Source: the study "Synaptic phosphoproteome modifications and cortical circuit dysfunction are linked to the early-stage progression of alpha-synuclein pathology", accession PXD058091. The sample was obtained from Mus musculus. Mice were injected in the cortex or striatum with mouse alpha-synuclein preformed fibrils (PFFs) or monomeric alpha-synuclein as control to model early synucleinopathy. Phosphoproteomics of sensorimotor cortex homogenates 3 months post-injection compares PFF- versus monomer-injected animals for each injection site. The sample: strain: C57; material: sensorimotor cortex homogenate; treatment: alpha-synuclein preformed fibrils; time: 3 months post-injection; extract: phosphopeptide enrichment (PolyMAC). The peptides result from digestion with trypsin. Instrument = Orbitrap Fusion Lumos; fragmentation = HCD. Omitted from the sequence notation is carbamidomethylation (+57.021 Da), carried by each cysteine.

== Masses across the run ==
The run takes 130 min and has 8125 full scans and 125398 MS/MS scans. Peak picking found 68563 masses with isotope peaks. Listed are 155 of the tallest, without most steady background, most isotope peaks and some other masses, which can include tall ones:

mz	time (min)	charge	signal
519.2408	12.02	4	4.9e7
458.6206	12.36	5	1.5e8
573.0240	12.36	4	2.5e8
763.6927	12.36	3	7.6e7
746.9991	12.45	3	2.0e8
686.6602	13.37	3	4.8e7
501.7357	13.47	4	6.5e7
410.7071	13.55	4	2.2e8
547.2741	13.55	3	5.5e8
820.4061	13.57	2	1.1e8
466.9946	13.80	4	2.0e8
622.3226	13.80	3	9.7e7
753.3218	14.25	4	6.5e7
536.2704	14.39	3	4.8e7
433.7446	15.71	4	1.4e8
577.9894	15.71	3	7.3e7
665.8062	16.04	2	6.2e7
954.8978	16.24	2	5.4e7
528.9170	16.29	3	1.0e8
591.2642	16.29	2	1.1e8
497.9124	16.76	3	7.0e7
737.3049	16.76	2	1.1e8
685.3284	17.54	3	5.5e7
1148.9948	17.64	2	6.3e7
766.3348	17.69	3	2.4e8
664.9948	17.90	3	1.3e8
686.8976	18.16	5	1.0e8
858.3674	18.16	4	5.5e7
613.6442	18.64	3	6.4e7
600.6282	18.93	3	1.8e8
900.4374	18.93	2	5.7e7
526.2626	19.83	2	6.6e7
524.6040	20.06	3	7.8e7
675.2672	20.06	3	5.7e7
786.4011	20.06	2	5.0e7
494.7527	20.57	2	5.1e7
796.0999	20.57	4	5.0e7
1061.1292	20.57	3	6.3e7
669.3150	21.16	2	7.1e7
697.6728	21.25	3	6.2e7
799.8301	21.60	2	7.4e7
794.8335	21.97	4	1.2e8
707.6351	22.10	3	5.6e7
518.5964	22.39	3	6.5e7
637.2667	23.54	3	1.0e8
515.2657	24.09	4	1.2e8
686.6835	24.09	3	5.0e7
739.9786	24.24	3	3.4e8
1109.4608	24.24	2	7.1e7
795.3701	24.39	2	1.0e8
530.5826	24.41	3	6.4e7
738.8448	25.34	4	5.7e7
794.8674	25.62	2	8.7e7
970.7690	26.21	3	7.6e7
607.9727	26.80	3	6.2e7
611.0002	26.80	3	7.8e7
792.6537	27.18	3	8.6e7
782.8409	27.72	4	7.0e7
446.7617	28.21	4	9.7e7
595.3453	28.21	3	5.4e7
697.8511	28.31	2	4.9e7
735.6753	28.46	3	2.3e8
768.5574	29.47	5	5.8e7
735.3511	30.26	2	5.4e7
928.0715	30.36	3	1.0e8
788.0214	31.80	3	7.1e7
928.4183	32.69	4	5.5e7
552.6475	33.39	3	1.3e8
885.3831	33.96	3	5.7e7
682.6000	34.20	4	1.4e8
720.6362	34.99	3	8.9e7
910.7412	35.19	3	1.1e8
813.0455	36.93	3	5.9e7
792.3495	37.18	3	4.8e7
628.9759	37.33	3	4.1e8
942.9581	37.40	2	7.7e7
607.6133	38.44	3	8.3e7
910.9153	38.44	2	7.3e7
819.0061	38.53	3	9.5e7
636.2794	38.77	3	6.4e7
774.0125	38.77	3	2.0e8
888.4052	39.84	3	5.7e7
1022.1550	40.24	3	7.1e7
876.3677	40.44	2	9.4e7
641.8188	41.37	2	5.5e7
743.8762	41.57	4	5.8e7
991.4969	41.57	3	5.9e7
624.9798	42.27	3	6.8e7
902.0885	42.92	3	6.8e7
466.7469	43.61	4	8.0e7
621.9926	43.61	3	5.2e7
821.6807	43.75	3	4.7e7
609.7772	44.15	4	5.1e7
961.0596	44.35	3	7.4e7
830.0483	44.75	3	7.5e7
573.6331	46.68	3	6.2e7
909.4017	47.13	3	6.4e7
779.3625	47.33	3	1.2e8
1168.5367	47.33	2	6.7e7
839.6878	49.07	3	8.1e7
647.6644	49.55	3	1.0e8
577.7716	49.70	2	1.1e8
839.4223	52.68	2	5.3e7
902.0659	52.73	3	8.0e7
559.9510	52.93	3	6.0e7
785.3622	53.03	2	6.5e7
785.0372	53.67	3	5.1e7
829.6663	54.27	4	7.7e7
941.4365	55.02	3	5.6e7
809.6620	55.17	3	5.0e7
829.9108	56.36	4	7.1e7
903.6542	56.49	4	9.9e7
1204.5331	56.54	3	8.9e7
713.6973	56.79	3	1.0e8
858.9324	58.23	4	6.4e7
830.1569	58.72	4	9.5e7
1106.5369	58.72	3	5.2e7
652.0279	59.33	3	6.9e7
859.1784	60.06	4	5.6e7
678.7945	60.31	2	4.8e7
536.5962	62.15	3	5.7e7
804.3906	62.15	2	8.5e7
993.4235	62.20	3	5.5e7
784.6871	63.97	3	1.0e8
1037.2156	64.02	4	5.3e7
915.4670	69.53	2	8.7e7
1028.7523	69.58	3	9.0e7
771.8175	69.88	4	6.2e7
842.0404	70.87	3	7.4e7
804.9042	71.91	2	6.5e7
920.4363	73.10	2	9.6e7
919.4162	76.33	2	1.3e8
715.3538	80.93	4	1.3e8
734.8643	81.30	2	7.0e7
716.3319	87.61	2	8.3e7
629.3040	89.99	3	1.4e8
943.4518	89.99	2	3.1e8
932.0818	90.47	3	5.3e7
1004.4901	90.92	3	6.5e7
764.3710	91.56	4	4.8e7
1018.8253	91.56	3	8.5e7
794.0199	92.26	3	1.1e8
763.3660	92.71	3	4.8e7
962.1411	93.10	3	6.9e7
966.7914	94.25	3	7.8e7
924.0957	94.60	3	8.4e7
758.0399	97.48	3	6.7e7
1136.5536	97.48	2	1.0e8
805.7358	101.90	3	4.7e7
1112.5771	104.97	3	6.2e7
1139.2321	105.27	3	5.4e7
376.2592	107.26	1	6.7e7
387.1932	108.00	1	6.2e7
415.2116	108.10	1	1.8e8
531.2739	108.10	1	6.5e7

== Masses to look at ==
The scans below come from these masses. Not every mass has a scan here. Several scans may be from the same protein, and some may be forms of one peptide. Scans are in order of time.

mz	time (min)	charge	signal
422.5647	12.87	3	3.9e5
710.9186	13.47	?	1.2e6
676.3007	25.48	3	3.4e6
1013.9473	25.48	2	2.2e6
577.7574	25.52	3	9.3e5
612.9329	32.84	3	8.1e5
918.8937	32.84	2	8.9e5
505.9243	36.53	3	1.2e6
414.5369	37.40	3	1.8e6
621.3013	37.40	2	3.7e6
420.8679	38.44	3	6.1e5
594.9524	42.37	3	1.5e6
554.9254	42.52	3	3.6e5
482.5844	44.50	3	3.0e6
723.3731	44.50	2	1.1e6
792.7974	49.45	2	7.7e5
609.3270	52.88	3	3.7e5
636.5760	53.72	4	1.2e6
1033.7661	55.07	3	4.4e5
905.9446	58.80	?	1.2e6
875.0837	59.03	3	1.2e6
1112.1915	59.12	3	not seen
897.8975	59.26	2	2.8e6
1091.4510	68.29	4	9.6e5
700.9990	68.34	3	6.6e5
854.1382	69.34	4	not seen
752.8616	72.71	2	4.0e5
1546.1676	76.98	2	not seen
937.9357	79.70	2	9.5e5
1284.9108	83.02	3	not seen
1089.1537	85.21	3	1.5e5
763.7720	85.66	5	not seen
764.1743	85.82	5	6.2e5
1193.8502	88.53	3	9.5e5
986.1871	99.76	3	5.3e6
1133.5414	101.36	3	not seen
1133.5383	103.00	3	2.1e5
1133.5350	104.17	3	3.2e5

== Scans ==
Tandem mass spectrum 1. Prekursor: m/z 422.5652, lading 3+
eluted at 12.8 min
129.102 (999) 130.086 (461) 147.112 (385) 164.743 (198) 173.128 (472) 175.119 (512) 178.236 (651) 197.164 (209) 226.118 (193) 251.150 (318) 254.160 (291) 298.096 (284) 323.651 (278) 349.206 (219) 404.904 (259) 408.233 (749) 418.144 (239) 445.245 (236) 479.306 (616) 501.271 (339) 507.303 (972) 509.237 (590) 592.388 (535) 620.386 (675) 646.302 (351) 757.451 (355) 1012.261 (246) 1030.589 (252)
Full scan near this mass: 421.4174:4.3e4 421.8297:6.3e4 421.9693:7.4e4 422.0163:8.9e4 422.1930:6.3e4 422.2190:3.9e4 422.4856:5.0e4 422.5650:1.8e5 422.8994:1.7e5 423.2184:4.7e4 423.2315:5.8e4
Fragment annotation: y1-18 = 129.102, b5 = 507.303, b4 = 408.233, b6 = 620.386, a5 = 479.306, y4 = 509.237, a6 = 592.388, y1-17 = 130.086, y1 = 147.112, b7 = 757.451, y5 = 646.302, internal LH = 251.150, b2 = 254.160, internal HC = 298.096, y5^2 = 323.651, y3 = 349.206
Likeliest peptide: RPPGVLHCTTK (confident, 99%)

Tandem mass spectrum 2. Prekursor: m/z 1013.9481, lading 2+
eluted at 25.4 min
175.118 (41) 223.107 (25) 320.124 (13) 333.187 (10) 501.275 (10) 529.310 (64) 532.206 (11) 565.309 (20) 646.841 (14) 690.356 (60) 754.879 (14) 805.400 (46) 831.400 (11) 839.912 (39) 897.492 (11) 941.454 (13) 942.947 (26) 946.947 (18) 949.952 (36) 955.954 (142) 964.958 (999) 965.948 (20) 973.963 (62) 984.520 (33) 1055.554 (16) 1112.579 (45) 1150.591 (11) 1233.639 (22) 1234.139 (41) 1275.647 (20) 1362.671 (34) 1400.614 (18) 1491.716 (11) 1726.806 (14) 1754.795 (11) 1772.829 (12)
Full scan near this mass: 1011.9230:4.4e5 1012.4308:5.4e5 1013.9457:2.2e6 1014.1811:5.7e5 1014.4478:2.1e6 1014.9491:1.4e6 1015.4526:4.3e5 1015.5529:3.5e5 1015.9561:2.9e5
Fragment annotation: p-98^2 = 964.958, y5 = 529.310, y13^2 = 690.356, y15^2 = 805.400, y11-17 = 1112.579, y1 = 175.118, y16-98^2 = 839.912, y13-17 = 1362.671, y9-17 = 984.520, a2 = 223.107, y11^2 = 565.309, y12-17 = 1275.647, b13-98 = 1400.614, y10-17 = 1055.554, y12^2 = 646.841, y14^2 = 754.879, b3-98 = 320.124, y8-17 = 897.492, b17-98 = 1754.795, y14-17 = 1491.716, y9^2 = 501.275, y3 = 333.187
Likeliest peptide: SYS(+79.97)TESYGASQTRPVSAR (probable, 95%)

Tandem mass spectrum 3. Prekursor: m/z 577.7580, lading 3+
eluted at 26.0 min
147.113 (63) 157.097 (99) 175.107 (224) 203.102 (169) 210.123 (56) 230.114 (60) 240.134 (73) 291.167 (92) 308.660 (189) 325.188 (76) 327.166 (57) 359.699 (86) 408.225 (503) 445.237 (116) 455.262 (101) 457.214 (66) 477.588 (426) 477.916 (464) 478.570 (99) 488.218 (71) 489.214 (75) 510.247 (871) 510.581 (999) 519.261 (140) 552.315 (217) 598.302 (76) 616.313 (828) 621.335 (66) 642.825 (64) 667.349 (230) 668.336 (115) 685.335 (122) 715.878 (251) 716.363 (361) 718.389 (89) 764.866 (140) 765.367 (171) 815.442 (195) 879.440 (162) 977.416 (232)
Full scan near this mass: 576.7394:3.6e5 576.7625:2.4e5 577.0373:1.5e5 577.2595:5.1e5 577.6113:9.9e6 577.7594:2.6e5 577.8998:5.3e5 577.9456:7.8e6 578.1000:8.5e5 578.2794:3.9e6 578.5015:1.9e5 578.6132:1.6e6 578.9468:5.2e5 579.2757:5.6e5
Fragment annotation: no assignments
Likeliest peptide: none found

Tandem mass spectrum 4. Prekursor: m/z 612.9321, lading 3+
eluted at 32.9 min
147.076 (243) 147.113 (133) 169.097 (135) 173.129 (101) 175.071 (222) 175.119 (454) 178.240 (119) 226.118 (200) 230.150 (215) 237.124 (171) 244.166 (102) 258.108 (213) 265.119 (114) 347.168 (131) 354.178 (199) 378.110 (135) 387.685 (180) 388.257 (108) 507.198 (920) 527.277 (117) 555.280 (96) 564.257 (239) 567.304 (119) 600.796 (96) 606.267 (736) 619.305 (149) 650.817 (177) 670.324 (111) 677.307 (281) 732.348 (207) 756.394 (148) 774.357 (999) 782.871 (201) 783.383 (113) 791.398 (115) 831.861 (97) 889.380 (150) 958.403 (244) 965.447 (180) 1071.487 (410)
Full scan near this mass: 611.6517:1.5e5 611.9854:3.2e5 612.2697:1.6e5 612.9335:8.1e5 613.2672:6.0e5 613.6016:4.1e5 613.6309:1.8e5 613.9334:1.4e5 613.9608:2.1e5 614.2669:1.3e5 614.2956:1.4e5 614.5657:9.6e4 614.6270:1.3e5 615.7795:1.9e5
Fragment annotation: y7 = 774.357, y4 = 507.198, y5 = 606.267, y1 = 175.119, y10-98 = 1071.487, y6 = 677.307, y9-98 = 958.403, a2 = 147.076, b2 = 175.071, internal TK = 230.150, b3-18 = 258.108, y13-98^2 = 732.348, y14-98^2 = 782.871, y7^2 = 387.685, b9-98 = 965.447, y12-98^2 = 650.817, internal TY-28 = 237.124, y8 = 889.380, internal PA = 169.097, y3 = 347.168, internal TY = 265.119, y14^2 = 831.861
Likeliest peptide: SSTYTKLS(+79.97)DPAVCGDR (confident, 98%)

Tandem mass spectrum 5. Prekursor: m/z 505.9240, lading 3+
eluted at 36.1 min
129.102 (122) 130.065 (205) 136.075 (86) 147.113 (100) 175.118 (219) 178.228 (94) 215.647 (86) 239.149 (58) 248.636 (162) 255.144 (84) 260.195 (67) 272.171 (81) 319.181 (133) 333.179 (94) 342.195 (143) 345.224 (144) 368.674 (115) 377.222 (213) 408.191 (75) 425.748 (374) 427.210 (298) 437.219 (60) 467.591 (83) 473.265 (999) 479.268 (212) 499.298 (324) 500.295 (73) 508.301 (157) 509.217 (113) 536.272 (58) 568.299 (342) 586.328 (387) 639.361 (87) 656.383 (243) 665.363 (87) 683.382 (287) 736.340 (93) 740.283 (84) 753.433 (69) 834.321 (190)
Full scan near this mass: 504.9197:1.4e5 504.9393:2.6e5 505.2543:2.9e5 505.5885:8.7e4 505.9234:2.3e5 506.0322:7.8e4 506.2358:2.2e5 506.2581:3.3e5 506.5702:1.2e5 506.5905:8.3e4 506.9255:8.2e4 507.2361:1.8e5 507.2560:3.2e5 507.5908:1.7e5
Fragment annotation: p-98^3 = 473.265, y7^2 = 425.748, b5-98 = 568.299, y5 = 656.383, y1 = 175.118, y6^2 = 377.222, b6-98^2 = 333.179, y5-17 = 639.361, y3^2 = 215.647, y6 = 753.433, b2-17 = 239.149
Likeliest peptide: VRGWS(+79.97)PPPEVRR (probable, 90%)

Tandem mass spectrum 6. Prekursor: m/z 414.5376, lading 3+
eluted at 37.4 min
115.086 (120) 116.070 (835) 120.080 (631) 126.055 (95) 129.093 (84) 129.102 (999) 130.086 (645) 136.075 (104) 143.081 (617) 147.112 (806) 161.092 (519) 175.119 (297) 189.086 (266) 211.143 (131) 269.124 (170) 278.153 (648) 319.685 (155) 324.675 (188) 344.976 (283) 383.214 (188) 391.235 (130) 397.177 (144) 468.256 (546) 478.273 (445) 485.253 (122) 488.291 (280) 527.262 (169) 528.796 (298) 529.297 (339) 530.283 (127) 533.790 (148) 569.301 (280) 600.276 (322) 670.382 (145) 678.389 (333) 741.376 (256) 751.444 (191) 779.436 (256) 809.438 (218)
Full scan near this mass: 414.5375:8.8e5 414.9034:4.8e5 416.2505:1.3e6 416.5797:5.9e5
Fragment annotation: y1-18 = 129.102, y1 = 147.112, y2 = 278.153, y1-17 = 130.086, a2 = 161.092, y8-98^2 = 478.273, y9-98^2 M+1 = 529.297, y9-98^2 = 528.796, b5-18 = 569.301, y4 = 488.291, b2 = 189.086, y8^2 = 527.262, y3 = 391.235
Likeliest peptide: STERLS(+79.97)PLMK (confident, 99%)

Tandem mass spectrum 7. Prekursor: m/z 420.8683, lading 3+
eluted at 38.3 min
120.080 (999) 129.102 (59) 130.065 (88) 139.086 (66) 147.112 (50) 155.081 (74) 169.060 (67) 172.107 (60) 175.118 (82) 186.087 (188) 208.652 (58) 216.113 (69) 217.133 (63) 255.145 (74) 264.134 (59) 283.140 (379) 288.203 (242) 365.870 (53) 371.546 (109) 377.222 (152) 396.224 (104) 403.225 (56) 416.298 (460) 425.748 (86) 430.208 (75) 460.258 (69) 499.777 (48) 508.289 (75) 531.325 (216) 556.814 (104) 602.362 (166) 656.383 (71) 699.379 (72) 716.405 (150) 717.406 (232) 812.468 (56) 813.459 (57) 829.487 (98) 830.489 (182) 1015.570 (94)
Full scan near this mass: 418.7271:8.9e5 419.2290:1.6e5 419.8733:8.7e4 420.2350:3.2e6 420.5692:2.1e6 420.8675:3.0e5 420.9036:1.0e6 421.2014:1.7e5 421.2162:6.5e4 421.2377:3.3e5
Relative to scan 5, this peptide measures about 255.17 Da lighter. Shared peaks include that scan's y1, y5, y6^2 and y7^2.
Fragment annotation: y6^2 = 377.222, y7^2 = 425.748, y1 = 175.118, y5 = 656.383, y8-98^2 = 460.258, a2 = 216.113
Likeliest peptide: GWS(+79.97)PPPEVRR (probable, 90%)
Looks chimeric with: FPGQLNADLRK [z=3] - y1 = 147.112, y3 = 416.298, b4 = 430.208, y4 = 531.325, y5 = 602.362, y6 = 716.405, y7 = 829.487

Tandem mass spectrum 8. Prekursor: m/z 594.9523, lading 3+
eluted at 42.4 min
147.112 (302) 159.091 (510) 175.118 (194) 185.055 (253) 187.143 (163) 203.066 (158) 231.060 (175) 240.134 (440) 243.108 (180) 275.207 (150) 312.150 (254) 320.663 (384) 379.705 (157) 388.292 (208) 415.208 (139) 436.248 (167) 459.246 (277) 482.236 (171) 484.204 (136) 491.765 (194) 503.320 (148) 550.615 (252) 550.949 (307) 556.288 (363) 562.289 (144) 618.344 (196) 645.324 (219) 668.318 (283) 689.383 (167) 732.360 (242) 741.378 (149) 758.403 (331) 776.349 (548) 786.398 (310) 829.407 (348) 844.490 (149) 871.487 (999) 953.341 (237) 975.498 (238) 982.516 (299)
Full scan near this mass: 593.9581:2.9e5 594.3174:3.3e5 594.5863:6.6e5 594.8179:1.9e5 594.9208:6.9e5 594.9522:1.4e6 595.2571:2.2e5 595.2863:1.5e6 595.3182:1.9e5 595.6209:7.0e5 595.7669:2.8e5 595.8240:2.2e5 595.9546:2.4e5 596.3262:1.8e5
Fragment annotation: y8-98 = 871.487, immonium W = 159.091, b2-18 = 240.134, internal QWQL = 556.288, y7-98 = 758.403, y1 = 147.112, b5-18 = 668.318, y3 = 388.292, y5 = 618.344, internal NQ = 243.108, b4-18 = 482.236, y8-98^2 = 436.248, y6 = 689.383, y7-98^2 = 379.705, y2 = 275.207, y4 = 503.320, p-98^3 = 562.289
Likeliest peptide: EKNQWQLS(+79.97)ADDLKK (confident, 99%)
Looks chimeric with: DDGCYRGEPSWFHR [z=3] - y1 = 175.118, b2 = 231.060, y3 = 459.246, y4 = 645.324, y5 = 732.360, y6 = 829.407, b8 = 953.341

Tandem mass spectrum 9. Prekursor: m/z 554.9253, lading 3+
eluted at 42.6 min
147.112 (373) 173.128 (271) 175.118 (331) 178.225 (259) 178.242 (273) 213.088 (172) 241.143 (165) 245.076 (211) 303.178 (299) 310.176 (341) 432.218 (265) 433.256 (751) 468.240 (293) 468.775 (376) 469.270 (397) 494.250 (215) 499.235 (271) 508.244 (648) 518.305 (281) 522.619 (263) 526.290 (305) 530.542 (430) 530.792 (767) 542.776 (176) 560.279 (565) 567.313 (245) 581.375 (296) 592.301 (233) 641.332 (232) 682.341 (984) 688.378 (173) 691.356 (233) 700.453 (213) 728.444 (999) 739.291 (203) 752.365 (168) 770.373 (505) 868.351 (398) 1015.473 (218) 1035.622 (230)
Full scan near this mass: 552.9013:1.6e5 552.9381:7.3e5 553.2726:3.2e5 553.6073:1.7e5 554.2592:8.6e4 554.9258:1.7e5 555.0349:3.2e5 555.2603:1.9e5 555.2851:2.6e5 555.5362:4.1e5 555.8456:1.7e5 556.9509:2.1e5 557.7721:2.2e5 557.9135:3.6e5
Fragment annotation: y6 = 682.341, b7-98 = 770.373, b7 = 868.351, y1 = 147.112, y2 = 310.176, b5-98 = 526.290, y4 = 468.240, y5 = 567.313, b6-98 = 641.332, b6 = 739.291
Likeliest peptide: KS(+79.97)QSIDEIDVGTYK (possible, 50%) or KSQS(+79.97)IDEIDVGTYK (possible, 45%)
These differ only in where the modification sits.

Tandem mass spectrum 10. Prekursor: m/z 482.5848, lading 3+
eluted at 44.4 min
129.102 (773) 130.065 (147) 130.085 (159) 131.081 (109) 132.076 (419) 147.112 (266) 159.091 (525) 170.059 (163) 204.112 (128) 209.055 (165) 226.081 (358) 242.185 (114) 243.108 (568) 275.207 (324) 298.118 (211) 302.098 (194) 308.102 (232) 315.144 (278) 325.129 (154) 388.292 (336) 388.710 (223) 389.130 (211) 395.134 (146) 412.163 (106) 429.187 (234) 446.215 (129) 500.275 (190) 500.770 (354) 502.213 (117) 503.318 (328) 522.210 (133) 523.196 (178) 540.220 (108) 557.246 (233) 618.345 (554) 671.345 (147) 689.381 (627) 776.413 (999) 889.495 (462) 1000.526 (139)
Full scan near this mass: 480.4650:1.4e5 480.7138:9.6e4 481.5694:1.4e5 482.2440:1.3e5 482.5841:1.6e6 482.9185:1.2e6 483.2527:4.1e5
Against scan 8, the neutral mass is about 337.10 Da lighter. Shared peaks include scan 8's y1, y2, y3, y4, y5 and y6.
Fragment annotation: y7 = 776.413, y1-18 = 129.102, y6 = 689.381, b2 = 243.108, y5 = 618.345, immonium W = 159.091, y8 = 889.495, b2-17 = 226.081, y9-17^2 = 500.770, y3 = 388.292, y4 = 503.318, y2 = 275.207, internal QW = 315.144, y1 = 147.112, b3 = 429.187, b4 = 557.246, y7^2 = 388.710, internal SADD = 389.130, internal ADD = 302.098, y9-18^2 = 500.275, y1-17 = 130.085, y9-17 = 1000.526, internal LK = 242.185, b4-17 = 540.220, b3-17 = 412.163
Likeliest peptide: NQWQLSADDLKK (confident, 99%)

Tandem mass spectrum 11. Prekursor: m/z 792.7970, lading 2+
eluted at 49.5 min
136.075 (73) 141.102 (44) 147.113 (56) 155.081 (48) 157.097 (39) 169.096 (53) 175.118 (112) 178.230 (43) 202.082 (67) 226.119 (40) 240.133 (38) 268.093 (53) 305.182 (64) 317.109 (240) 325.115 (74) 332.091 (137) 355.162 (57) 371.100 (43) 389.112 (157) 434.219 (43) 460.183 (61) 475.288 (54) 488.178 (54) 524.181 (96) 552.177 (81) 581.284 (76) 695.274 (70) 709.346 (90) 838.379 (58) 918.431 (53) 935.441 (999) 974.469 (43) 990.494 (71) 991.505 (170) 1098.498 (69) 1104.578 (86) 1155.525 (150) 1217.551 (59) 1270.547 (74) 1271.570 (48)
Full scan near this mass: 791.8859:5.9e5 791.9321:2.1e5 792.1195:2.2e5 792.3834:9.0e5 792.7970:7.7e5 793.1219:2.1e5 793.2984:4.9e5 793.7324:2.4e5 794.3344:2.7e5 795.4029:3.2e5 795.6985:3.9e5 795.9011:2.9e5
Fragment annotation: y7 = 935.441, b4-98 = 389.112, y9 = 1155.525, b3-98 = 332.091, y1 = 175.118, y5 = 709.346, b5-98 = 552.177, y4 = 581.284, y10 = 1270.547, immonium Y = 136.075, y8 = 1098.498, y6 = 838.379, internal PEQ = 355.162, y7-17 = 918.431, y3 = 434.219
Likeliest peptide: S(+79.97)M(+15.99)DGYPEQFCVR (confident, 99%)
Looks chimeric with: SNDYIGGCQLGISAK [z=2] - y1 = 147.113, b2 = 202.082, y3 = 305.182, b3 = 317.109, y5 = 475.288, y10 = 990.494

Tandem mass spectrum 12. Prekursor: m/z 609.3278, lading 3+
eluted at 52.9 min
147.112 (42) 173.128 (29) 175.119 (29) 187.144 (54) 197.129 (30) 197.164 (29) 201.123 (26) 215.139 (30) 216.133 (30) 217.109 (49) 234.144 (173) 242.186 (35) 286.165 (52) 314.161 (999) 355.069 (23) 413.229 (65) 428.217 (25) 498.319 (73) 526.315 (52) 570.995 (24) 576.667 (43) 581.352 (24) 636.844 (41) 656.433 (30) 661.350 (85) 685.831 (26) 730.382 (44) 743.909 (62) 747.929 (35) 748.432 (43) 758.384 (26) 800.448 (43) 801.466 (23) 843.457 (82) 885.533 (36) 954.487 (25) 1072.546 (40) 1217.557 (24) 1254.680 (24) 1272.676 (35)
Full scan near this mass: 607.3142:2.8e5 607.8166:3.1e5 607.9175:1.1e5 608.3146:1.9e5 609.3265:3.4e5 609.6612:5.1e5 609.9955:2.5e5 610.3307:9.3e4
Fragment annotation: y2 = 234.144, y6 = 661.350, y8-98 = 843.457, y14-98^2 = 743.909, b14-98^2 M+1 = 748.432, y15-98^2 = 800.448, p-98^3 = 576.667, y1 = 147.112, y12-98^2 = 636.844, b8 = 885.533, y12-98 = 1272.676, b2 = 242.186, b14-98^2 = 747.929, b6 = 656.433, y2-18 = 216.133, y12^2 = 685.831
Likeliest peptide: KLTISLTQLS(+79.97)PSKDSK (confident, 99%)

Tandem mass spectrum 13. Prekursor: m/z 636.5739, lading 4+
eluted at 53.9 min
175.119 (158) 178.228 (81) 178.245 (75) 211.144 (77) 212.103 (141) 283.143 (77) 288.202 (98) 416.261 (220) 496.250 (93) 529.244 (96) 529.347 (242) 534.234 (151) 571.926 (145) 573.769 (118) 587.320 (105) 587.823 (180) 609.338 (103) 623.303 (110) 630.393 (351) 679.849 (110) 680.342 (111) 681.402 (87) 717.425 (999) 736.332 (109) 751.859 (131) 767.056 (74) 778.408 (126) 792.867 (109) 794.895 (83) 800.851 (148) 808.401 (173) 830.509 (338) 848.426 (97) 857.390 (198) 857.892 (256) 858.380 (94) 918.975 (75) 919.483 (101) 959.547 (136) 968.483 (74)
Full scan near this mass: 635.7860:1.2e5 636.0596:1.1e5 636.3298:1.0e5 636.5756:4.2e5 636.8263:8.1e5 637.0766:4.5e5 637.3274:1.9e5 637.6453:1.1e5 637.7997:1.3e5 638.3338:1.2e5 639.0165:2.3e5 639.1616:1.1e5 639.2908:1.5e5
Fragment annotation: y6 = 717.425, y5 = 630.393, y7 = 830.509, b16^2 M+1 = 857.892, y4 = 529.347, y3 = 416.261, b16^2 = 857.390, b16-98^2 = 808.401, y1 = 175.119, b16^3 = 571.926, internal PN = 212.103, y8 = 959.547, b14-98^2 = 679.849, b15^2 = 792.867, b6 = 609.338, y2 = 288.202, p^3 = 848.426, internal PNANV = 496.250, b2 = 211.144
Likeliest peptide: IPNANVS(+79.97)GSHRGSVQELSTIQIR (possible, 40%) or IPNANVSGSHRGS(+79.97)VQELSTIQIR (unlikely, 30%) or IPNANVSGS(+79.97)HRGSVQELSTIQIR (unlikely, 25%)
These differ only in where the modification sits.

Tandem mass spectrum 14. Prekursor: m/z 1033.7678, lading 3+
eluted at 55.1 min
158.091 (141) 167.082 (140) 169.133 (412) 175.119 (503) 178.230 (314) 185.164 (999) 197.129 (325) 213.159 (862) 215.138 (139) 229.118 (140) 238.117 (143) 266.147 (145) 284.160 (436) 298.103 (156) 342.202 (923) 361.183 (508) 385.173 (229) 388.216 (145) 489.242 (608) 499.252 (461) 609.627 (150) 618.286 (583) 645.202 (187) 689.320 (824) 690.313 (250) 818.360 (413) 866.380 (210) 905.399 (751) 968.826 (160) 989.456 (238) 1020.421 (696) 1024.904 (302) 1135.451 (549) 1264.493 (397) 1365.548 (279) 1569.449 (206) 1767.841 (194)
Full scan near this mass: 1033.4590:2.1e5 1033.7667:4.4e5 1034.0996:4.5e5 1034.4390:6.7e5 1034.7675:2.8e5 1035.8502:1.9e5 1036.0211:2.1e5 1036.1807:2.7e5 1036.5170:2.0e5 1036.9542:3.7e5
Fragment annotation: a2 = 185.164, b3 = 342.202, b2 = 213.159, y6 = 689.320, y8 = 905.399, y9 = 1020.421, y4 = 489.242, y5 = 618.286, y10 = 1135.451, y3 = 361.183, y1 = 175.119, internal PVSSQ = 499.252, internal PVS = 284.160, y7 = 818.360, internal PV-28 = 169.133, y11 = 1264.493, internal PV = 197.129, y19-98^2 = 1024.904, y12 = 1365.548, y1-17 = 158.091, internal VE = 229.118
Likeliest peptide: LVELPVSSQPS(+79.97)AEDSDTEDDSEAEQGER (unlikely, 35%) or LVELPVSSQPSAEDS(+79.97)DTEDDSEAEQGER (unlikely, 30%) or LVELPVSS(+79.97)QPSAEDSDTEDDSEAEQGER (unlikely, 15%) or LVELPVS(+79.97)SQPSAEDSDTEDDSEAEQGER (unlikely, 15%)
These differ only in where the modification sits.

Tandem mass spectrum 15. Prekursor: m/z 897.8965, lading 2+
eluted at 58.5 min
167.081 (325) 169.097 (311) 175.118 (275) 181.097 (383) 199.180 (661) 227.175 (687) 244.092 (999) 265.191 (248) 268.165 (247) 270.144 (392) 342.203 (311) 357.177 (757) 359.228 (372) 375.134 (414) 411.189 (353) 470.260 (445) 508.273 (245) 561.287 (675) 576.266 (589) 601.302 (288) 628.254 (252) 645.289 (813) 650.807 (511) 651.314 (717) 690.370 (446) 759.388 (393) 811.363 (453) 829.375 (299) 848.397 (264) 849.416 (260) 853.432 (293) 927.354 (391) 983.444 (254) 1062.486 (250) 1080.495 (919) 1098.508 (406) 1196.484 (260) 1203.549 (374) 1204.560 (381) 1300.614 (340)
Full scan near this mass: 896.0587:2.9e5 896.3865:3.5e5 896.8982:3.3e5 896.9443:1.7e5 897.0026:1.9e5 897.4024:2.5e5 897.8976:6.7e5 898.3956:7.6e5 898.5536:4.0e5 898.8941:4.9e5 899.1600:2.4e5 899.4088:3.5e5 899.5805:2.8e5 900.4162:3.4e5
Fragment annotation: y12^2 M+1 = 651.314, y5 = 561.287, y12^2 = 650.807, y7 = 759.388, y11 M+1 = 1204.560, y11 = 1203.549, y12 = 1300.614
Likeliest peptide: (+42.01)-SALT(+79.97)PPTDMPTPTTDK (probable, 85%) or (+42.01)-S(+79.97)ALTPPTDMPTPTTDK (unlikely, 5%)
These differ only in where the modification sits.

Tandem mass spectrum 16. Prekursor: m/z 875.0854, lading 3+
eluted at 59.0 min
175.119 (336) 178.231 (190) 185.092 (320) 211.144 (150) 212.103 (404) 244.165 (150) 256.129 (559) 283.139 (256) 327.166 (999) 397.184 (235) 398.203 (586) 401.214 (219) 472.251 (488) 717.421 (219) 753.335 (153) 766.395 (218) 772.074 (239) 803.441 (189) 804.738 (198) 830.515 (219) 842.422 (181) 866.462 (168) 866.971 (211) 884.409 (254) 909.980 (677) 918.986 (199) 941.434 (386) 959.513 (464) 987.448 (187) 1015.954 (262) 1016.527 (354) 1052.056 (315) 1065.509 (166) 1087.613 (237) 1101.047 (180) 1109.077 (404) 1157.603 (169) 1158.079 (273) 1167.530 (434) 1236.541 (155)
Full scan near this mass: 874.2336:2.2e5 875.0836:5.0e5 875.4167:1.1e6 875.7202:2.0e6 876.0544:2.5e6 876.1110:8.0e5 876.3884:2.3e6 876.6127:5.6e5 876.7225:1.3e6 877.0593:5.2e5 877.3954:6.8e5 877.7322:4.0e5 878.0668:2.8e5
Fragment annotation: y1 = 175.119, y21-98^2 = 1158.079, y9 = 1087.613, y7 = 830.515, y6 = 717.421, y14-98^2 = 803.441, p-98^3 = 842.422, y20-98^2 = 1101.047, b2 = 211.144
Likeliest peptide: IPNANVS(+79.97)GSHRGS(+79.97)VQELSTIQIR (possible, 60%) or IPNANVSGS(+79.97)HRGS(+79.97)VQELSTIQIR (unlikely, 25%) or other (unlikely, 15%)
These differ only in where the modification sits.

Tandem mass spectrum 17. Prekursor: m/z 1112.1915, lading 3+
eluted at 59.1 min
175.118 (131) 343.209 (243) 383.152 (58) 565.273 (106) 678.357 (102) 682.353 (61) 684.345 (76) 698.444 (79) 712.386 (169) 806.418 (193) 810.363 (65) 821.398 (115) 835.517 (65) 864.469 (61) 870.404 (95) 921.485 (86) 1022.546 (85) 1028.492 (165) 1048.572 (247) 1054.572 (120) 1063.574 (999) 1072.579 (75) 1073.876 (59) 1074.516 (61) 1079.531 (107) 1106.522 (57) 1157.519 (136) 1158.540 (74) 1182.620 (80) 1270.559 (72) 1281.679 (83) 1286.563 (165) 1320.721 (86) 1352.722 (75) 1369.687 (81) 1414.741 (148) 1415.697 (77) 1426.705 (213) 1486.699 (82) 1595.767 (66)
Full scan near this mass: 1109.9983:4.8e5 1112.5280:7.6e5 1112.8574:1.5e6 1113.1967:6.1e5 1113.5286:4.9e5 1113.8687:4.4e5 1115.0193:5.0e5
Fragment annotation: y3 = 343.209, y14-98 = 1286.563, y13-98 = 1157.519, y1 = 175.118, y18-98^2 = 821.398, p-98^3 = 1079.531, y10-98 = 870.404, b11 = 1281.679, b10 = 1182.620, b6 = 698.444, y8-98 = 684.345, b12 = 1352.722, y8-17^2 = 383.152, p-17^3 = 1106.522
Likeliest peptide: KLETLLHSMEVAQN(+0.98)GVAKEEGTGES(+79.97)AGGSPAR (likely, 70%) or KLETLLHSMEVAQNGVAKEEGTGESAGGS(+79.97)PAR via the M+1 peak (unlikely, 15%) or other (unlikely, 15%)

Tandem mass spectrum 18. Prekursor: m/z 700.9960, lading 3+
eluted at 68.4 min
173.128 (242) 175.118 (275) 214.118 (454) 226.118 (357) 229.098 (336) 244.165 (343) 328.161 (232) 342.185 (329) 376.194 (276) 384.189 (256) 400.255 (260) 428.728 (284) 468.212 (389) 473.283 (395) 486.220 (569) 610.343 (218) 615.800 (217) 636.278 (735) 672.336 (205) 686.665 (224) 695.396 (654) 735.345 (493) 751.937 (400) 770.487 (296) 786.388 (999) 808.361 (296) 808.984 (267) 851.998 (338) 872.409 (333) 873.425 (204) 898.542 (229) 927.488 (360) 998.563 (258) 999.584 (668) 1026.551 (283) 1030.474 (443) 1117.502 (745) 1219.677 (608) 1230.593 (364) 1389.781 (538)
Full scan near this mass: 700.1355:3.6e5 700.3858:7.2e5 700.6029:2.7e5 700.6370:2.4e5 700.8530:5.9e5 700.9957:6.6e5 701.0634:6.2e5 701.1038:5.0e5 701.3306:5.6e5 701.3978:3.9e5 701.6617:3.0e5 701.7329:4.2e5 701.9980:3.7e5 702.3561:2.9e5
Fragment annotation: b10 = 1117.502, b9 = 1030.474, b11 = 1230.593, y1 = 175.118, b11^2 = 615.800
Likeliest peptide: DMPLNERSSSISTIDT(+79.97)VR (unlikely, 25%) or DMPLNERSSSIST(+79.97)IDTVR (unlikely, 20%) or DMPLNERSSSIS(+79.97)TIDTVR (unlikely, 10%) or other (possible, 45%)
These differ only in where the modification sits.

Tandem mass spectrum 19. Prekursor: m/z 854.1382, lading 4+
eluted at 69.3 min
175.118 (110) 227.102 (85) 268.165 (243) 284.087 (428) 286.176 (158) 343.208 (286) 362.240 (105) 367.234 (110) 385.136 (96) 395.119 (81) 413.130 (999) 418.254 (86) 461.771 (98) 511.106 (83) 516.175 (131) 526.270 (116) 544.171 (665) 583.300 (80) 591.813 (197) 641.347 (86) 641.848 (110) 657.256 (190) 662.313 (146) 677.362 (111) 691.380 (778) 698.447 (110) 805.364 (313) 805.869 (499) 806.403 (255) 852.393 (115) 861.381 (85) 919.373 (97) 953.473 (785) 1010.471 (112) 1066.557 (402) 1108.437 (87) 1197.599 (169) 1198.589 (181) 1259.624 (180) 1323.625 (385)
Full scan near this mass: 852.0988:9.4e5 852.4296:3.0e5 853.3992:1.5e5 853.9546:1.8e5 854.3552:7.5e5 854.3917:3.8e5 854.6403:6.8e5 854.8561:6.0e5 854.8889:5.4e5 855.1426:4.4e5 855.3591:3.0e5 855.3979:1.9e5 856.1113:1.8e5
Fragment annotation: y3 = 343.208, b10^2 = 591.813, y6-98 = 526.270, y1 = 175.118, b6 = 698.447, b11^2 M+1 = 641.848, b8^2 = 461.771, y12-98 = 1108.437, b7^2 = 418.254, b11^2 = 641.347, y18-98^2 = 861.381, b10-17^2 = 583.300
Likeliest peptide: KLETLLHSMEVAQNGVAKEEGTGES(+79.97)AGGS(+79.97)PAR (likely, 80%) or KLETLLHSMEVAQNGVAKEEGT(+79.97)GESAGGS(+79.97)PAR (unlikely, 10%)
These differ only in where the modification sits.

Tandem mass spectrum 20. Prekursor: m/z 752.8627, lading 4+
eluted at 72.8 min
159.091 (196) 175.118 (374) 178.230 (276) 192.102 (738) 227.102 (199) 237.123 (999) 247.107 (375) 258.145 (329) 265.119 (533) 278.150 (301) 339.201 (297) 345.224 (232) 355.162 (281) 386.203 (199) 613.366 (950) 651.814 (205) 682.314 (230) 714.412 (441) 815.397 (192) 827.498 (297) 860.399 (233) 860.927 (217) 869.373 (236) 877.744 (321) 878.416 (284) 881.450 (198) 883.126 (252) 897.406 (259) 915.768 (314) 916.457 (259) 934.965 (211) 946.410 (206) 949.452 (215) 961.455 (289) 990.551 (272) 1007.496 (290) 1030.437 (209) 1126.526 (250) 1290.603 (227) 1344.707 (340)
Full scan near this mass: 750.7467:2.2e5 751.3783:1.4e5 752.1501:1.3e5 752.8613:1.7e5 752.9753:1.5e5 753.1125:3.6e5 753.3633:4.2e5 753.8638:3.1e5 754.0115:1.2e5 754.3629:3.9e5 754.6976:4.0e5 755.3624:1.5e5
Fragment annotation: a2 = 237.123, y5 = 613.366, b2 = 265.119, y6 = 714.412, b2-18 = 247.107, y11 = 1344.707, y2-17 = 258.145, y22^3 = 877.744, internal PLQ = 339.201, y7 = 827.498, internal PEQ = 355.162, y8 = 990.551, y3-17 = 386.203
Likeliest peptide: YTLCSDNHGIKPPT(+79.97)PEQYLTPLQQK (possible, 55%) or YTLCS(+79.97)DNHGIKPPTPEQYLTPLQQK (unlikely, 35%)
These differ only in where the modification sits.

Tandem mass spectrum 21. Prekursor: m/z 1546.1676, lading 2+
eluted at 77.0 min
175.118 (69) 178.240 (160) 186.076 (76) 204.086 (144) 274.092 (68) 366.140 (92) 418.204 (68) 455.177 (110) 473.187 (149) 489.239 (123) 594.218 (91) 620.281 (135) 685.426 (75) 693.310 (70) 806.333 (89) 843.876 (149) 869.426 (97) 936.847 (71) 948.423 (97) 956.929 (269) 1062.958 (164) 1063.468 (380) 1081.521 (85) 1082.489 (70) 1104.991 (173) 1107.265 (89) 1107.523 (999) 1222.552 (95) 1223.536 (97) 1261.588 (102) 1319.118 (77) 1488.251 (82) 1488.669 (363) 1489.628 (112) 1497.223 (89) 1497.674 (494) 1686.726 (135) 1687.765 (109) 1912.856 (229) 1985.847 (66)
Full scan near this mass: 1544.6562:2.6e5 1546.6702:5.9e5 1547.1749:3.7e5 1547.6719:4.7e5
Fragment annotation: y9 = 1107.523, y18^2 M+1 = 1063.468, y12 = 1488.669, y16^2 = 956.929, y16 = 1912.856, y18^2 = 1062.958, y14^2 = 843.876, b4 = 473.187, y5 = 620.281, y14 = 1686.726, y4 = 489.239, b4-18 = 455.177, y16-17^2 = 948.423, b8-98 = 869.426, y10 = 1222.552, b10-98 = 1081.521, y1 = 175.118, y3 = 418.204
Likeliest peptide: ELDDISLT(+79.97)PDPEPTHEDPNYLMANER (likely, 65%) or ELDDIS(+79.97)LTPDPEPTHEDPNYLMANER (unlikely, 25%)
These differ only in where the modification sits.

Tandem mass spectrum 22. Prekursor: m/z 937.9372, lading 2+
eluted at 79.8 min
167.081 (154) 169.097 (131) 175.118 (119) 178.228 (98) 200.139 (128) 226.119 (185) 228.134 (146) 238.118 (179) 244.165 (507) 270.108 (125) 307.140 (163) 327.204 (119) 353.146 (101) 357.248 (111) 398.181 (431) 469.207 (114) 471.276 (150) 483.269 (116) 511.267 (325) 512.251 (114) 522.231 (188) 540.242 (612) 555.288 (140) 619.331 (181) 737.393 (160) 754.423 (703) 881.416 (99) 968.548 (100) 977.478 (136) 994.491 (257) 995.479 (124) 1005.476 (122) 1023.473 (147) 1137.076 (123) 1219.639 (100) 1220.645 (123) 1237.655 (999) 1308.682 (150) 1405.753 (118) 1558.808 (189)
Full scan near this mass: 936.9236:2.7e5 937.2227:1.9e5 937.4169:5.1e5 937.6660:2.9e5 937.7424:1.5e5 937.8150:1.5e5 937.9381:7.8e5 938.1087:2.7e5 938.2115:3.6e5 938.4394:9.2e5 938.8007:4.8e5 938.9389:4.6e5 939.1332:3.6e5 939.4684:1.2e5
Fragment annotation: y11 = 1237.655, y6 = 754.423, b7-98 = 540.242, y2 = 244.165, internal PWN = 398.181, internal LPWN = 511.267, internal APG = 226.119, y11^2 = 619.331, y6-17 = 737.393, y12 = 1308.682, b12-98 = 1023.473, internal NL = 228.134, internal PA = 169.097, internal NL-28 = 200.139, internal PGD = 270.108, y11-18 M+1 = 1220.645, y13 = 1405.753, b6-98 = 469.207, y3 = 357.248, y11-18 = 1219.639, y8 = 968.548
Likeliest peptide: SGSAS(+79.97)PAPGDTLPWNLPK (likely, 75%) or S(+79.97)GSASPAPGDTLPWNLPK (unlikely, 10%) or SGS(+79.97)ASPAPGDTLPWNLPK (unlikely, 5%)
These differ only in where the modification sits.

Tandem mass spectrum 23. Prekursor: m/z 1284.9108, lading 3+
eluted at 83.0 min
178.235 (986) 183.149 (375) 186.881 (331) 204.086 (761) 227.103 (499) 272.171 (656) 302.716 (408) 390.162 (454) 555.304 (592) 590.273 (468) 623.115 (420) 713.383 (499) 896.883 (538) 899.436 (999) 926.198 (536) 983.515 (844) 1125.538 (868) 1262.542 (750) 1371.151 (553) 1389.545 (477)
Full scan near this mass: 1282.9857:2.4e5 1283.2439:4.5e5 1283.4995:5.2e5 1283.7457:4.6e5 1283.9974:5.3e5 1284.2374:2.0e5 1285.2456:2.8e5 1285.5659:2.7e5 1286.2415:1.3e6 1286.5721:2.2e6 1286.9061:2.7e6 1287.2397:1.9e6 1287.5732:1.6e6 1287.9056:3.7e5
Fragment annotation: y8 = 899.436, y10 = 1125.538, b10 = 983.515, y2 = 272.171, y4 = 555.304, y17-98^2 = 896.883, internal EP = 227.103
Likeliest peptide: GSKETAAQPLPLYDTPYEPEDEGAS(+79.97)PEGEGTPWPR via the M+1 peak (possible, 55%) or other (possible, 45%)

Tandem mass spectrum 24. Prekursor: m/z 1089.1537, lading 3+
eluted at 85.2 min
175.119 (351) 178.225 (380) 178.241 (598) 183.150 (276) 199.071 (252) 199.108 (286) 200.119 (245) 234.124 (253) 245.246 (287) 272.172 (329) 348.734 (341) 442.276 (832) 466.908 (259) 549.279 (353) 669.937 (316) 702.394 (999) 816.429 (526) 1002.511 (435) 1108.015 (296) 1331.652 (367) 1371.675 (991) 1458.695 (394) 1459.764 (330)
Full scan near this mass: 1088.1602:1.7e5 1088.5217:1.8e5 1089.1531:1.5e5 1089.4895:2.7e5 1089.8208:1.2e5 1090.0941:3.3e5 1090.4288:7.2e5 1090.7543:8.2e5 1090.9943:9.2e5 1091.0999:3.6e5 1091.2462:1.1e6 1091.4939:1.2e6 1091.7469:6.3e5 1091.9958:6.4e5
Fragment annotation: y6 = 702.394, y12 = 1371.675, y4 = 442.276, y7 = 816.429, y8 = 1002.511, y13 = 1458.695, y1 = 175.119, b2 = 199.108
Likeliest peptide: TPS(+79.97)QQSNILDN(+0.98)GQEDVSPSGQWNPYPLGR (possible, 55%) or TPS(+79.97)QQSN(+0.98)ILDNGQEDVSPSGQWNPYPLGR (unlikely, 10%) or TPS(+79.97)QQSNILDNGQEDVSPSGQWNPYPLGR via the M+1 peak (unlikely, 5%) or TPSQQS(+79.97)NILDNGQEDVSPSGQWNPYPLGR via the M+1 peak (unlikely, 5%) or other (unlikely, 25%)

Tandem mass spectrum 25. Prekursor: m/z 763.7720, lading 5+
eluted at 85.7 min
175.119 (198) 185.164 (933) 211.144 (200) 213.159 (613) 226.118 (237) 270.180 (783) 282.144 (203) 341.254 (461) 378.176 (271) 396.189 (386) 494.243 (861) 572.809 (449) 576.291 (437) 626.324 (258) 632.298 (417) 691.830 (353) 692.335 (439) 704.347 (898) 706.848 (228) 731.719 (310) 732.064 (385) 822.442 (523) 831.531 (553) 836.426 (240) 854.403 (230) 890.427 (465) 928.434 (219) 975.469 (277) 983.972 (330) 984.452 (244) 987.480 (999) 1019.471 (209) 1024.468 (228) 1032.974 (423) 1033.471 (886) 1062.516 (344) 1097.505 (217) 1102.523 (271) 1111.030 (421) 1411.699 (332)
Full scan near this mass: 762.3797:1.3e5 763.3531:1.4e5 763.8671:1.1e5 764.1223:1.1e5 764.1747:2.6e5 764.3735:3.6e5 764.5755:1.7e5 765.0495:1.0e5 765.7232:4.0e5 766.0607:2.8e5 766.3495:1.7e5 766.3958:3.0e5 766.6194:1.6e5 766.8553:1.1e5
Fragment annotation: y7 = 987.480, a2 = 185.164, y5 = 704.347, y7^2 = 494.243, b3 = 270.180, b2 = 213.159, y6 = 890.427, y11^2 M+1 = 692.335, y4 = 576.291, internal PPSN = 396.189, y11^2 = 691.830, internal PPS = 282.144, y1 = 175.119
Likeliest peptide: IVGVPLELEQSTHRHT(+79.97)PETEVPPSNPWQNWTR (possible, 45%) or IVGVPLELEQS(+79.97)THRHTPETEVPPSNPWQNWTR (unlikely, 25%) or IVGVPLELEQST(+79.97)HRHTPETEVPPSNPWQNWTR (unlikely, 10%) or IVGVPLELEQSTHRHTPET(+79.97)EVPPSNPWQNWTR (unlikely, 5%)
These differ only in where the modification sits.

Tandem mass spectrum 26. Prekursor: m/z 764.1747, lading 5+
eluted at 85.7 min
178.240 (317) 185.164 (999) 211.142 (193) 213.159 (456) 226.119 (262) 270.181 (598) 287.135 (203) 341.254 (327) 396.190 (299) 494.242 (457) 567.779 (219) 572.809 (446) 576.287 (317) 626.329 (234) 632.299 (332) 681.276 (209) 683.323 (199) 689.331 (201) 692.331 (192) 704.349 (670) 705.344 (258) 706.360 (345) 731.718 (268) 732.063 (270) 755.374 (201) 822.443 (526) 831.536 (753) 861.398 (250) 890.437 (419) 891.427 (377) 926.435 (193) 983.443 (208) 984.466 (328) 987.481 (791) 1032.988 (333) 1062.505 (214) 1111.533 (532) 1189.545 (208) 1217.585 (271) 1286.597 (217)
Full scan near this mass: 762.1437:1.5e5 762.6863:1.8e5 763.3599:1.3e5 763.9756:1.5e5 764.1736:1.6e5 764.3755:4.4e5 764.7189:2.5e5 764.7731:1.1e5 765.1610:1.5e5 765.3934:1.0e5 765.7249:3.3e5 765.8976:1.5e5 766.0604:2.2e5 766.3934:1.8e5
Fragment annotation: a2 = 185.164, y7 = 987.481, y5 = 704.349, b3 = 270.181, y7^2 = 494.242, b2 = 213.159, y6 = 890.437, y4 = 576.287, y10 = 1286.597, y9 = 1189.545, y11-18^2 = 683.323, y11^2 = 692.331
Likeliest peptide: IVGVPLELEQSTHRHT(+79.97)PETEVPPSN(+0.98)PWQNWTR via the M+1 peak (probable, 85%) or other (unlikely, 15%)

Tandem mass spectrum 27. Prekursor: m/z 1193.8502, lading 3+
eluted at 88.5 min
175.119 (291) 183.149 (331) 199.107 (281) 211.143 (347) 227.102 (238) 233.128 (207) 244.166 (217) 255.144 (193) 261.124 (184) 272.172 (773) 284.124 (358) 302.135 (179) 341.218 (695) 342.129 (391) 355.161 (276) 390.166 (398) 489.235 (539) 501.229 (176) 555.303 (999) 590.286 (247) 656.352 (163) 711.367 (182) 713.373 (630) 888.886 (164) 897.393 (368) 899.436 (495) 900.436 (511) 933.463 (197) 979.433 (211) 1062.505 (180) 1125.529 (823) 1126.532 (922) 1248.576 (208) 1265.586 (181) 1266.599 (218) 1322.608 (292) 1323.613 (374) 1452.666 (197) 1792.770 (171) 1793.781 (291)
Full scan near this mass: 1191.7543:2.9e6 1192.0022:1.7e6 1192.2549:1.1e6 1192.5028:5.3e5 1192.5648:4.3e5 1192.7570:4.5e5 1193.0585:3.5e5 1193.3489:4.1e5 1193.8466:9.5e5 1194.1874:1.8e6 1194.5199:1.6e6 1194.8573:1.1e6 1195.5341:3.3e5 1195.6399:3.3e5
Fragment annotation: y4 = 555.303, y10 M+1 = 1126.532, y10 = 1125.529, y2 = 272.172, y6 = 713.373, internal PLYD = 489.235, y8 M+1 = 900.436, y8 = 899.436, internal PYE = 390.166, internal PED = 342.129, y13-98 M+1 = 1323.613, b3-18 = 284.124, internal PL = 211.143, internal PL-28 = 183.149, y13-98 = 1322.608, y17-98 M+1 = 1793.781, y1 = 175.119, internal TP = 199.107, b4-18 = 355.161, internal PLYDT = 590.286, internal EP = 227.102, y12-98 M+1 = 1266.599, internal PY-28 = 233.128, y2-17 = 255.144, internal PY = 261.124, b7 = 711.367, y12-98 = 1265.586, b3 = 302.135, b5 = 501.229, y17-98 = 1792.770, y5 = 656.352
Likeliest peptide: ETAAQPLPLYDTPYEPEDEGAS(+79.97)PEGEGTPWPR (probable, 90%)

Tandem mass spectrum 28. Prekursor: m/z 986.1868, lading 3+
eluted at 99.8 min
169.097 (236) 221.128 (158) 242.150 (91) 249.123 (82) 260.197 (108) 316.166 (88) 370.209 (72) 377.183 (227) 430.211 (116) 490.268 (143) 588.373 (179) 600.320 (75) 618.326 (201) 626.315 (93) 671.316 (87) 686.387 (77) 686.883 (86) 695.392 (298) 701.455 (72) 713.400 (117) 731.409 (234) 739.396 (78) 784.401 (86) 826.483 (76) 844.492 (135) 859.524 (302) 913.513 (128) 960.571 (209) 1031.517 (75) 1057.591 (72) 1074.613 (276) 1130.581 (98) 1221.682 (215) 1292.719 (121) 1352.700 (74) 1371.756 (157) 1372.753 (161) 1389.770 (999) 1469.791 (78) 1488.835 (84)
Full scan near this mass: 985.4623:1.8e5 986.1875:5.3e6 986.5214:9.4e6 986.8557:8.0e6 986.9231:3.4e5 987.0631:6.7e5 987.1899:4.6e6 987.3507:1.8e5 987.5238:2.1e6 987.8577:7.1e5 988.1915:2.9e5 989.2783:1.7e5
Fragment annotation: y13 = 1389.770, y8 = 859.524, y13^2 = 695.392, y10 = 1074.613, internal PA = 169.097, b6 = 731.409, b3 = 377.183, y11 = 1221.682, y9 = 960.571, b5 = 618.326, y5 = 588.373, y13-17 = 1372.753, a2 = 221.128, y13-18 = 1371.756, b4 = 490.268, b7 = 844.492, b8-98 = 913.513, y12 = 1292.719, b6-18 = 713.400, internal PAFN = 430.211, y2 = 260.197, internal QL = 242.150, internal PAF = 316.166, y13-17^2 = 686.883, y14 = 1488.835, b2 = 249.123, b14-98 = 1469.791, y13-18^2 = 686.387, b7-18 = 826.483, b5-18 = 600.320, y10-17 = 1057.591, y6 = 701.455, internal QLQ = 370.209
Likeliest peptide: TFQLQLLS(+79.97)PSSSVVPAFNTGTITQVIK (possible, 50%) or TFQLQLLSPSS(+79.97)SVVPAFNTGTITQVIK (unlikely, 15%) or TFQLQLLSPSSS(+79.97)VVPAFNTGTITQVIK (unlikely, 15%) or TFQLQLLSPS(+79.97)SSVVPAFNTGTITQVIK (unlikely, 15%)
These differ only in where the modification sits.

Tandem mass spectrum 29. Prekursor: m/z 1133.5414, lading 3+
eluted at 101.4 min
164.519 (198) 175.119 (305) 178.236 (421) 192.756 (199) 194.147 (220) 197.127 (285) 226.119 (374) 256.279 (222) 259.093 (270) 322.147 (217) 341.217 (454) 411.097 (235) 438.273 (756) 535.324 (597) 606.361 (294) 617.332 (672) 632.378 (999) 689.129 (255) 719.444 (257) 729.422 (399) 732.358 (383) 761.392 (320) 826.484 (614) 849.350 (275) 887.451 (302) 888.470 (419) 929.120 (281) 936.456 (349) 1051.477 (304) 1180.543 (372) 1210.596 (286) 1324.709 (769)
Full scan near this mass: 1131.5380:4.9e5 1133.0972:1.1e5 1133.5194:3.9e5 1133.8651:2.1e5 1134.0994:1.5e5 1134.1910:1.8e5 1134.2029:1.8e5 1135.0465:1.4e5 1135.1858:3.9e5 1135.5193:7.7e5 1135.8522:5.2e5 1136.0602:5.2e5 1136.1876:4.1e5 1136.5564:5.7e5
Fragment annotation: y6 = 632.378, y4 = 438.273, y8 = 826.484, y5 = 535.324, y3 = 341.217, y7 = 729.422
Likeliest peptide: VMTTLSVLLGVDLGSMDEEEEAAT(+79.97)PPPPPPPK via the M+1 peak (unlikely, 20%) or VMTTLS(+79.97)VLLGVDLGSMDEEEEAATPPPPPPPK via the M+1 peak (unlikely, 20%) or VMTT(+79.97)LSVLLGVDLGSMDEEEEAATPPPPPPPK via the M+1 peak (unlikely, 10%) or VMT(+79.97)TLSVLLGVDLGSMDEEEEAATPPPPPPPK via the M+1 peak (unlikely, 5%) or other (possible, 45%)
These differ only in where the modification sits.

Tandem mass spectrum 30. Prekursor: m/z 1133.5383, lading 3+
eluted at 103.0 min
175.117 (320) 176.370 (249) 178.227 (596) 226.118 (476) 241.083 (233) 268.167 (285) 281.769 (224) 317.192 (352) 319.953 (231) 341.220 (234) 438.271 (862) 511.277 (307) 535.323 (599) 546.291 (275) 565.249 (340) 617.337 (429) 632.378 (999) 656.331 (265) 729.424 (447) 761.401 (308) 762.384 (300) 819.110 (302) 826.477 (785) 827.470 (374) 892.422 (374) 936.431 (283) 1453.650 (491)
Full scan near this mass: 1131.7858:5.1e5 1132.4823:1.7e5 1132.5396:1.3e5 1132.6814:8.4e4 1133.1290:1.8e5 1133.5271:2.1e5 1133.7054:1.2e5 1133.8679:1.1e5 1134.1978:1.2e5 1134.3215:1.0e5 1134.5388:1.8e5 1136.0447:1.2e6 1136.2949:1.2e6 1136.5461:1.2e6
Fragment annotation: y6 = 632.378, y4 = 438.271, y8 = 826.477, y5 = 535.323, y7 = 729.424, b8-18 = 827.470, y5^2 = 268.167, b5 = 546.291, y3 = 341.220
Likeliest peptide: VMTTLSVLLGVDLGSMDEEEEAAT(+79.97)PPPPPPPK via the M+1 peak (unlikely, 30%) or VMTTLS(+79.97)VLLGVDLGSMDEEEEAATPPPPPPPK via the M+1 peak (unlikely, 20%) or other (possible, 50%)
These differ only in where the modification sits.

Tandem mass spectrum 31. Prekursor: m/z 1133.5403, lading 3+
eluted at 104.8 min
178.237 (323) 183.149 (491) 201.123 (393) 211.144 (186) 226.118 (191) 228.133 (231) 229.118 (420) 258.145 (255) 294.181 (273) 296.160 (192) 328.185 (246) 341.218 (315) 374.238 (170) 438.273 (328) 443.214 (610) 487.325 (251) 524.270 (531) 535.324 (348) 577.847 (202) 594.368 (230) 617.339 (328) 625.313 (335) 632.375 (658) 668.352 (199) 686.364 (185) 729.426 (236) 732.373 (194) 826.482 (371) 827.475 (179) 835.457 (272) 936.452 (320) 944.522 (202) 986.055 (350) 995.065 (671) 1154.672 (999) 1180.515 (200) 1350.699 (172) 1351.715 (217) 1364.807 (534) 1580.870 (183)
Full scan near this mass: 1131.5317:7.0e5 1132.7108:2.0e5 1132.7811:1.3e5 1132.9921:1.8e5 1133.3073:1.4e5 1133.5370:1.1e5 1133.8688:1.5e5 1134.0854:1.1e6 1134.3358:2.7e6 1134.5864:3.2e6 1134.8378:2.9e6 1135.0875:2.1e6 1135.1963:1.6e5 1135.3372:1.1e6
Fragment annotation: y6 = 632.375, y8 = 826.482, y5 = 535.324, y4 = 438.273, y3 = 341.218, y7 = 729.426, b8-18 = 827.475
Likeliest peptide: VMTTLSVLLGVDLGSMDEEEEAAT(+79.97)PPPPPPPK via the M+1 peak (unlikely, 25%) or VMTTLS(+79.97)VLLGVDLGSMDEEEEAATPPPPPPPK via the M+1 peak (unlikely, 20%) or VMTT(+79.97)LSVLLGVDLGSMDEEEEAATPPPPPPPK via the M+1 peak (unlikely, 10%) or VMT(+79.97)TLSVLLGVDLGSMDEEEEAATPPPPPPPK via the M+1 peak (unlikely, 5%) or other (possible, 40%)
These differ only in where the modification sits.

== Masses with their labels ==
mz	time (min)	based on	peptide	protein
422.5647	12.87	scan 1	RPPGVLHCTTK	Cnp
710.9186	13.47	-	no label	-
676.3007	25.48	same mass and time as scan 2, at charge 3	SYS(+79.97)TESYGASQTRPVSAR	Lrrc7
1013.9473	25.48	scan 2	SYS(+79.97)TESYGASQTRPVSAR	Lrrc7
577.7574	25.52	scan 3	no label	-
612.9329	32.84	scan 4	SSTYTKLS(+79.97)DPAVCGDR	Snph
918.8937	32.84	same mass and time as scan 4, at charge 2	SSTYTKLS(+79.97)DPAVCGDR	Snph
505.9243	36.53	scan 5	VRGWS(+79.97)PPPEVRR	Acss2
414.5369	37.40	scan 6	STERLS(+79.97)PLMK	Lrrc7
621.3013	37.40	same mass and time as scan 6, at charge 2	STERLS(+79.97)PLMK	Lrrc7
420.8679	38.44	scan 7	GWS(+79.97)PPPEVRR	Acss2
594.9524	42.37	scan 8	EKNQWQLS(+79.97)ADDLKK	Cnp
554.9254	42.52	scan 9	KS(+79.97)QSIDEIDVGTYK (site uncertain)	Lrrc7
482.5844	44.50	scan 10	NQWQLSADDLKK	Cnp
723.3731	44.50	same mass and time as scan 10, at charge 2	NQWQLSADDLKK	Cnp
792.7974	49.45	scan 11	S(+79.97)M(+15.99)DGYPEQFCVR	Lrrc7
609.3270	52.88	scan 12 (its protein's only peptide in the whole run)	KLTISLTQLS(+79.97)PSKDSK	Fmn1 (rests on one peptide)
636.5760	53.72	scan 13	IPNANVS(+79.97)GSHRGSVQELSTIQIR (site uncertain)	Kcnd2
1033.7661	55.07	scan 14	LVELPVSSQPS(+79.97)AEDSDTEDDSEAEQGER (site uncertain)	Herc2
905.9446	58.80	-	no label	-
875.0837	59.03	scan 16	IPNANVS(+79.97)GSHRGS(+79.97)VQELSTIQIR (site uncertain)	Kcnd2
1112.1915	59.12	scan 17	KLETLLHSMEVAQN(+0.98)GVAKEEGTGES(+79.97)AGGSPAR (modification uncertain)	Snph
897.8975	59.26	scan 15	(+42.01)-SALT(+79.97)PPTDMPTPTTDK (site uncertain)	Rufy3
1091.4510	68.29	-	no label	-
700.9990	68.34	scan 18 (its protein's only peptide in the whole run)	DMPLNERSSSISTIDT(+79.97)VR (only a guess)	Alms1, if the peptide is right (rests on one peptide)
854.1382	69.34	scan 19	KLETLLHSMEVAQNGVAKEEGTGES(+79.97)AGGS(+79.97)PAR (site uncertain)	Snph
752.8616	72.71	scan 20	YTLCSDNHGIKPPT(+79.97)PEQYLTPLQQK (site uncertain)	Snph
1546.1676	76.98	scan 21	ELDDISLT(+79.97)PDPEPTHEDPNYLMANER (site uncertain)	Rufy3
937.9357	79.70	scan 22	SGSAS(+79.97)PAPGDTLPWNLPK (site uncertain)	Dst
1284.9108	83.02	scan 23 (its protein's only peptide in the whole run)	GSKETAAQPLPLYDTPYEPEDEGAS(+79.97)PEGEGTPWPR via the M+1 peak (uncertain)	Shf, if the peptide is right (rests on one peptide)
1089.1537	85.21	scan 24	TPS(+79.97)QQSNILDN(+0.98)GQEDVSPSGQWNPYPLGR (uncertain)	Lrrc7, if the peptide is right
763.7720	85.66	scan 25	IVGVPLELEQSTHRHT(+79.97)PETEVPPSNPWQNWTR (site uncertain)	Lrrc7
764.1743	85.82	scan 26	IVGVPLELEQSTHRHT(+79.97)PETEVPPSN(+0.98)PWQNWTR via the M+1 peak	Lrrc7
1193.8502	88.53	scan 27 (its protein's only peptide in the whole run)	ETAAQPLPLYDTPYEPEDEGAS(+79.97)PEGEGTPWPR	Shf (rests on one peptide)
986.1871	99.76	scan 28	TFQLQLLS(+79.97)PSSSVVPAFNTGTITQVIK (site uncertain)	Ap1g1
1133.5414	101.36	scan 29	VMTTLSVLLGVDLGSMDEEEEAAT(+79.97)PPPPPPPK via the M+1 peak (only a guess)	Stip1, if the peptide is right
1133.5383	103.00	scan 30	VMTTLSVLLGVDLGSMDEEEEAAT(+79.97)PPPPPPPK via the M+1 peak (only a guess)	Stip1, if the peptide is right
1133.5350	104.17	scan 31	VMTTLSVLLGVDLGSMDEEEEAAT(+79.97)PPPPPPPK via the M+1 peak (only a guess)	Stip1, if the peptide is right

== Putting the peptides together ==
- Scans 1, 8 and 10: 3 peptides of 2',3'-cyclic-nucleotide 3'-phosphodiesterase (Cnp, P16330). These scans cover residues 162-175 and 244-254 of its 420 residues.
- Scans 2, 6, 9, 11, 25 and 26: 5 peptides of Leucine-rich repeat-containing protein 7 (Lrrc7, Q80TE7). These scans cover residues 816-847, 928-937, 946-959, 1204-1221 and 1392-1403 of its 1490 residues. Scan 24 may belong here too.
- Scans 4, 17, 19 and 20: 3 peptides of Syntaphilin (Snph, Q80U23). These scans cover residues 58-82, 176-207 and 212-227 of its 495 residues.
- Scans 5 and 7: 2 peptides of Acetyl-coenzyme A synthetase, cytoplasmic (Acss2, Q9QXG4). These scans cover residues 26-37 of its 701 residues.
- Scans 15 and 21: 2 peptides of Protein RUFY3 (Rufy3, Q9D394). These scans cover residues 2-17 and 44-69 of its 469 residues.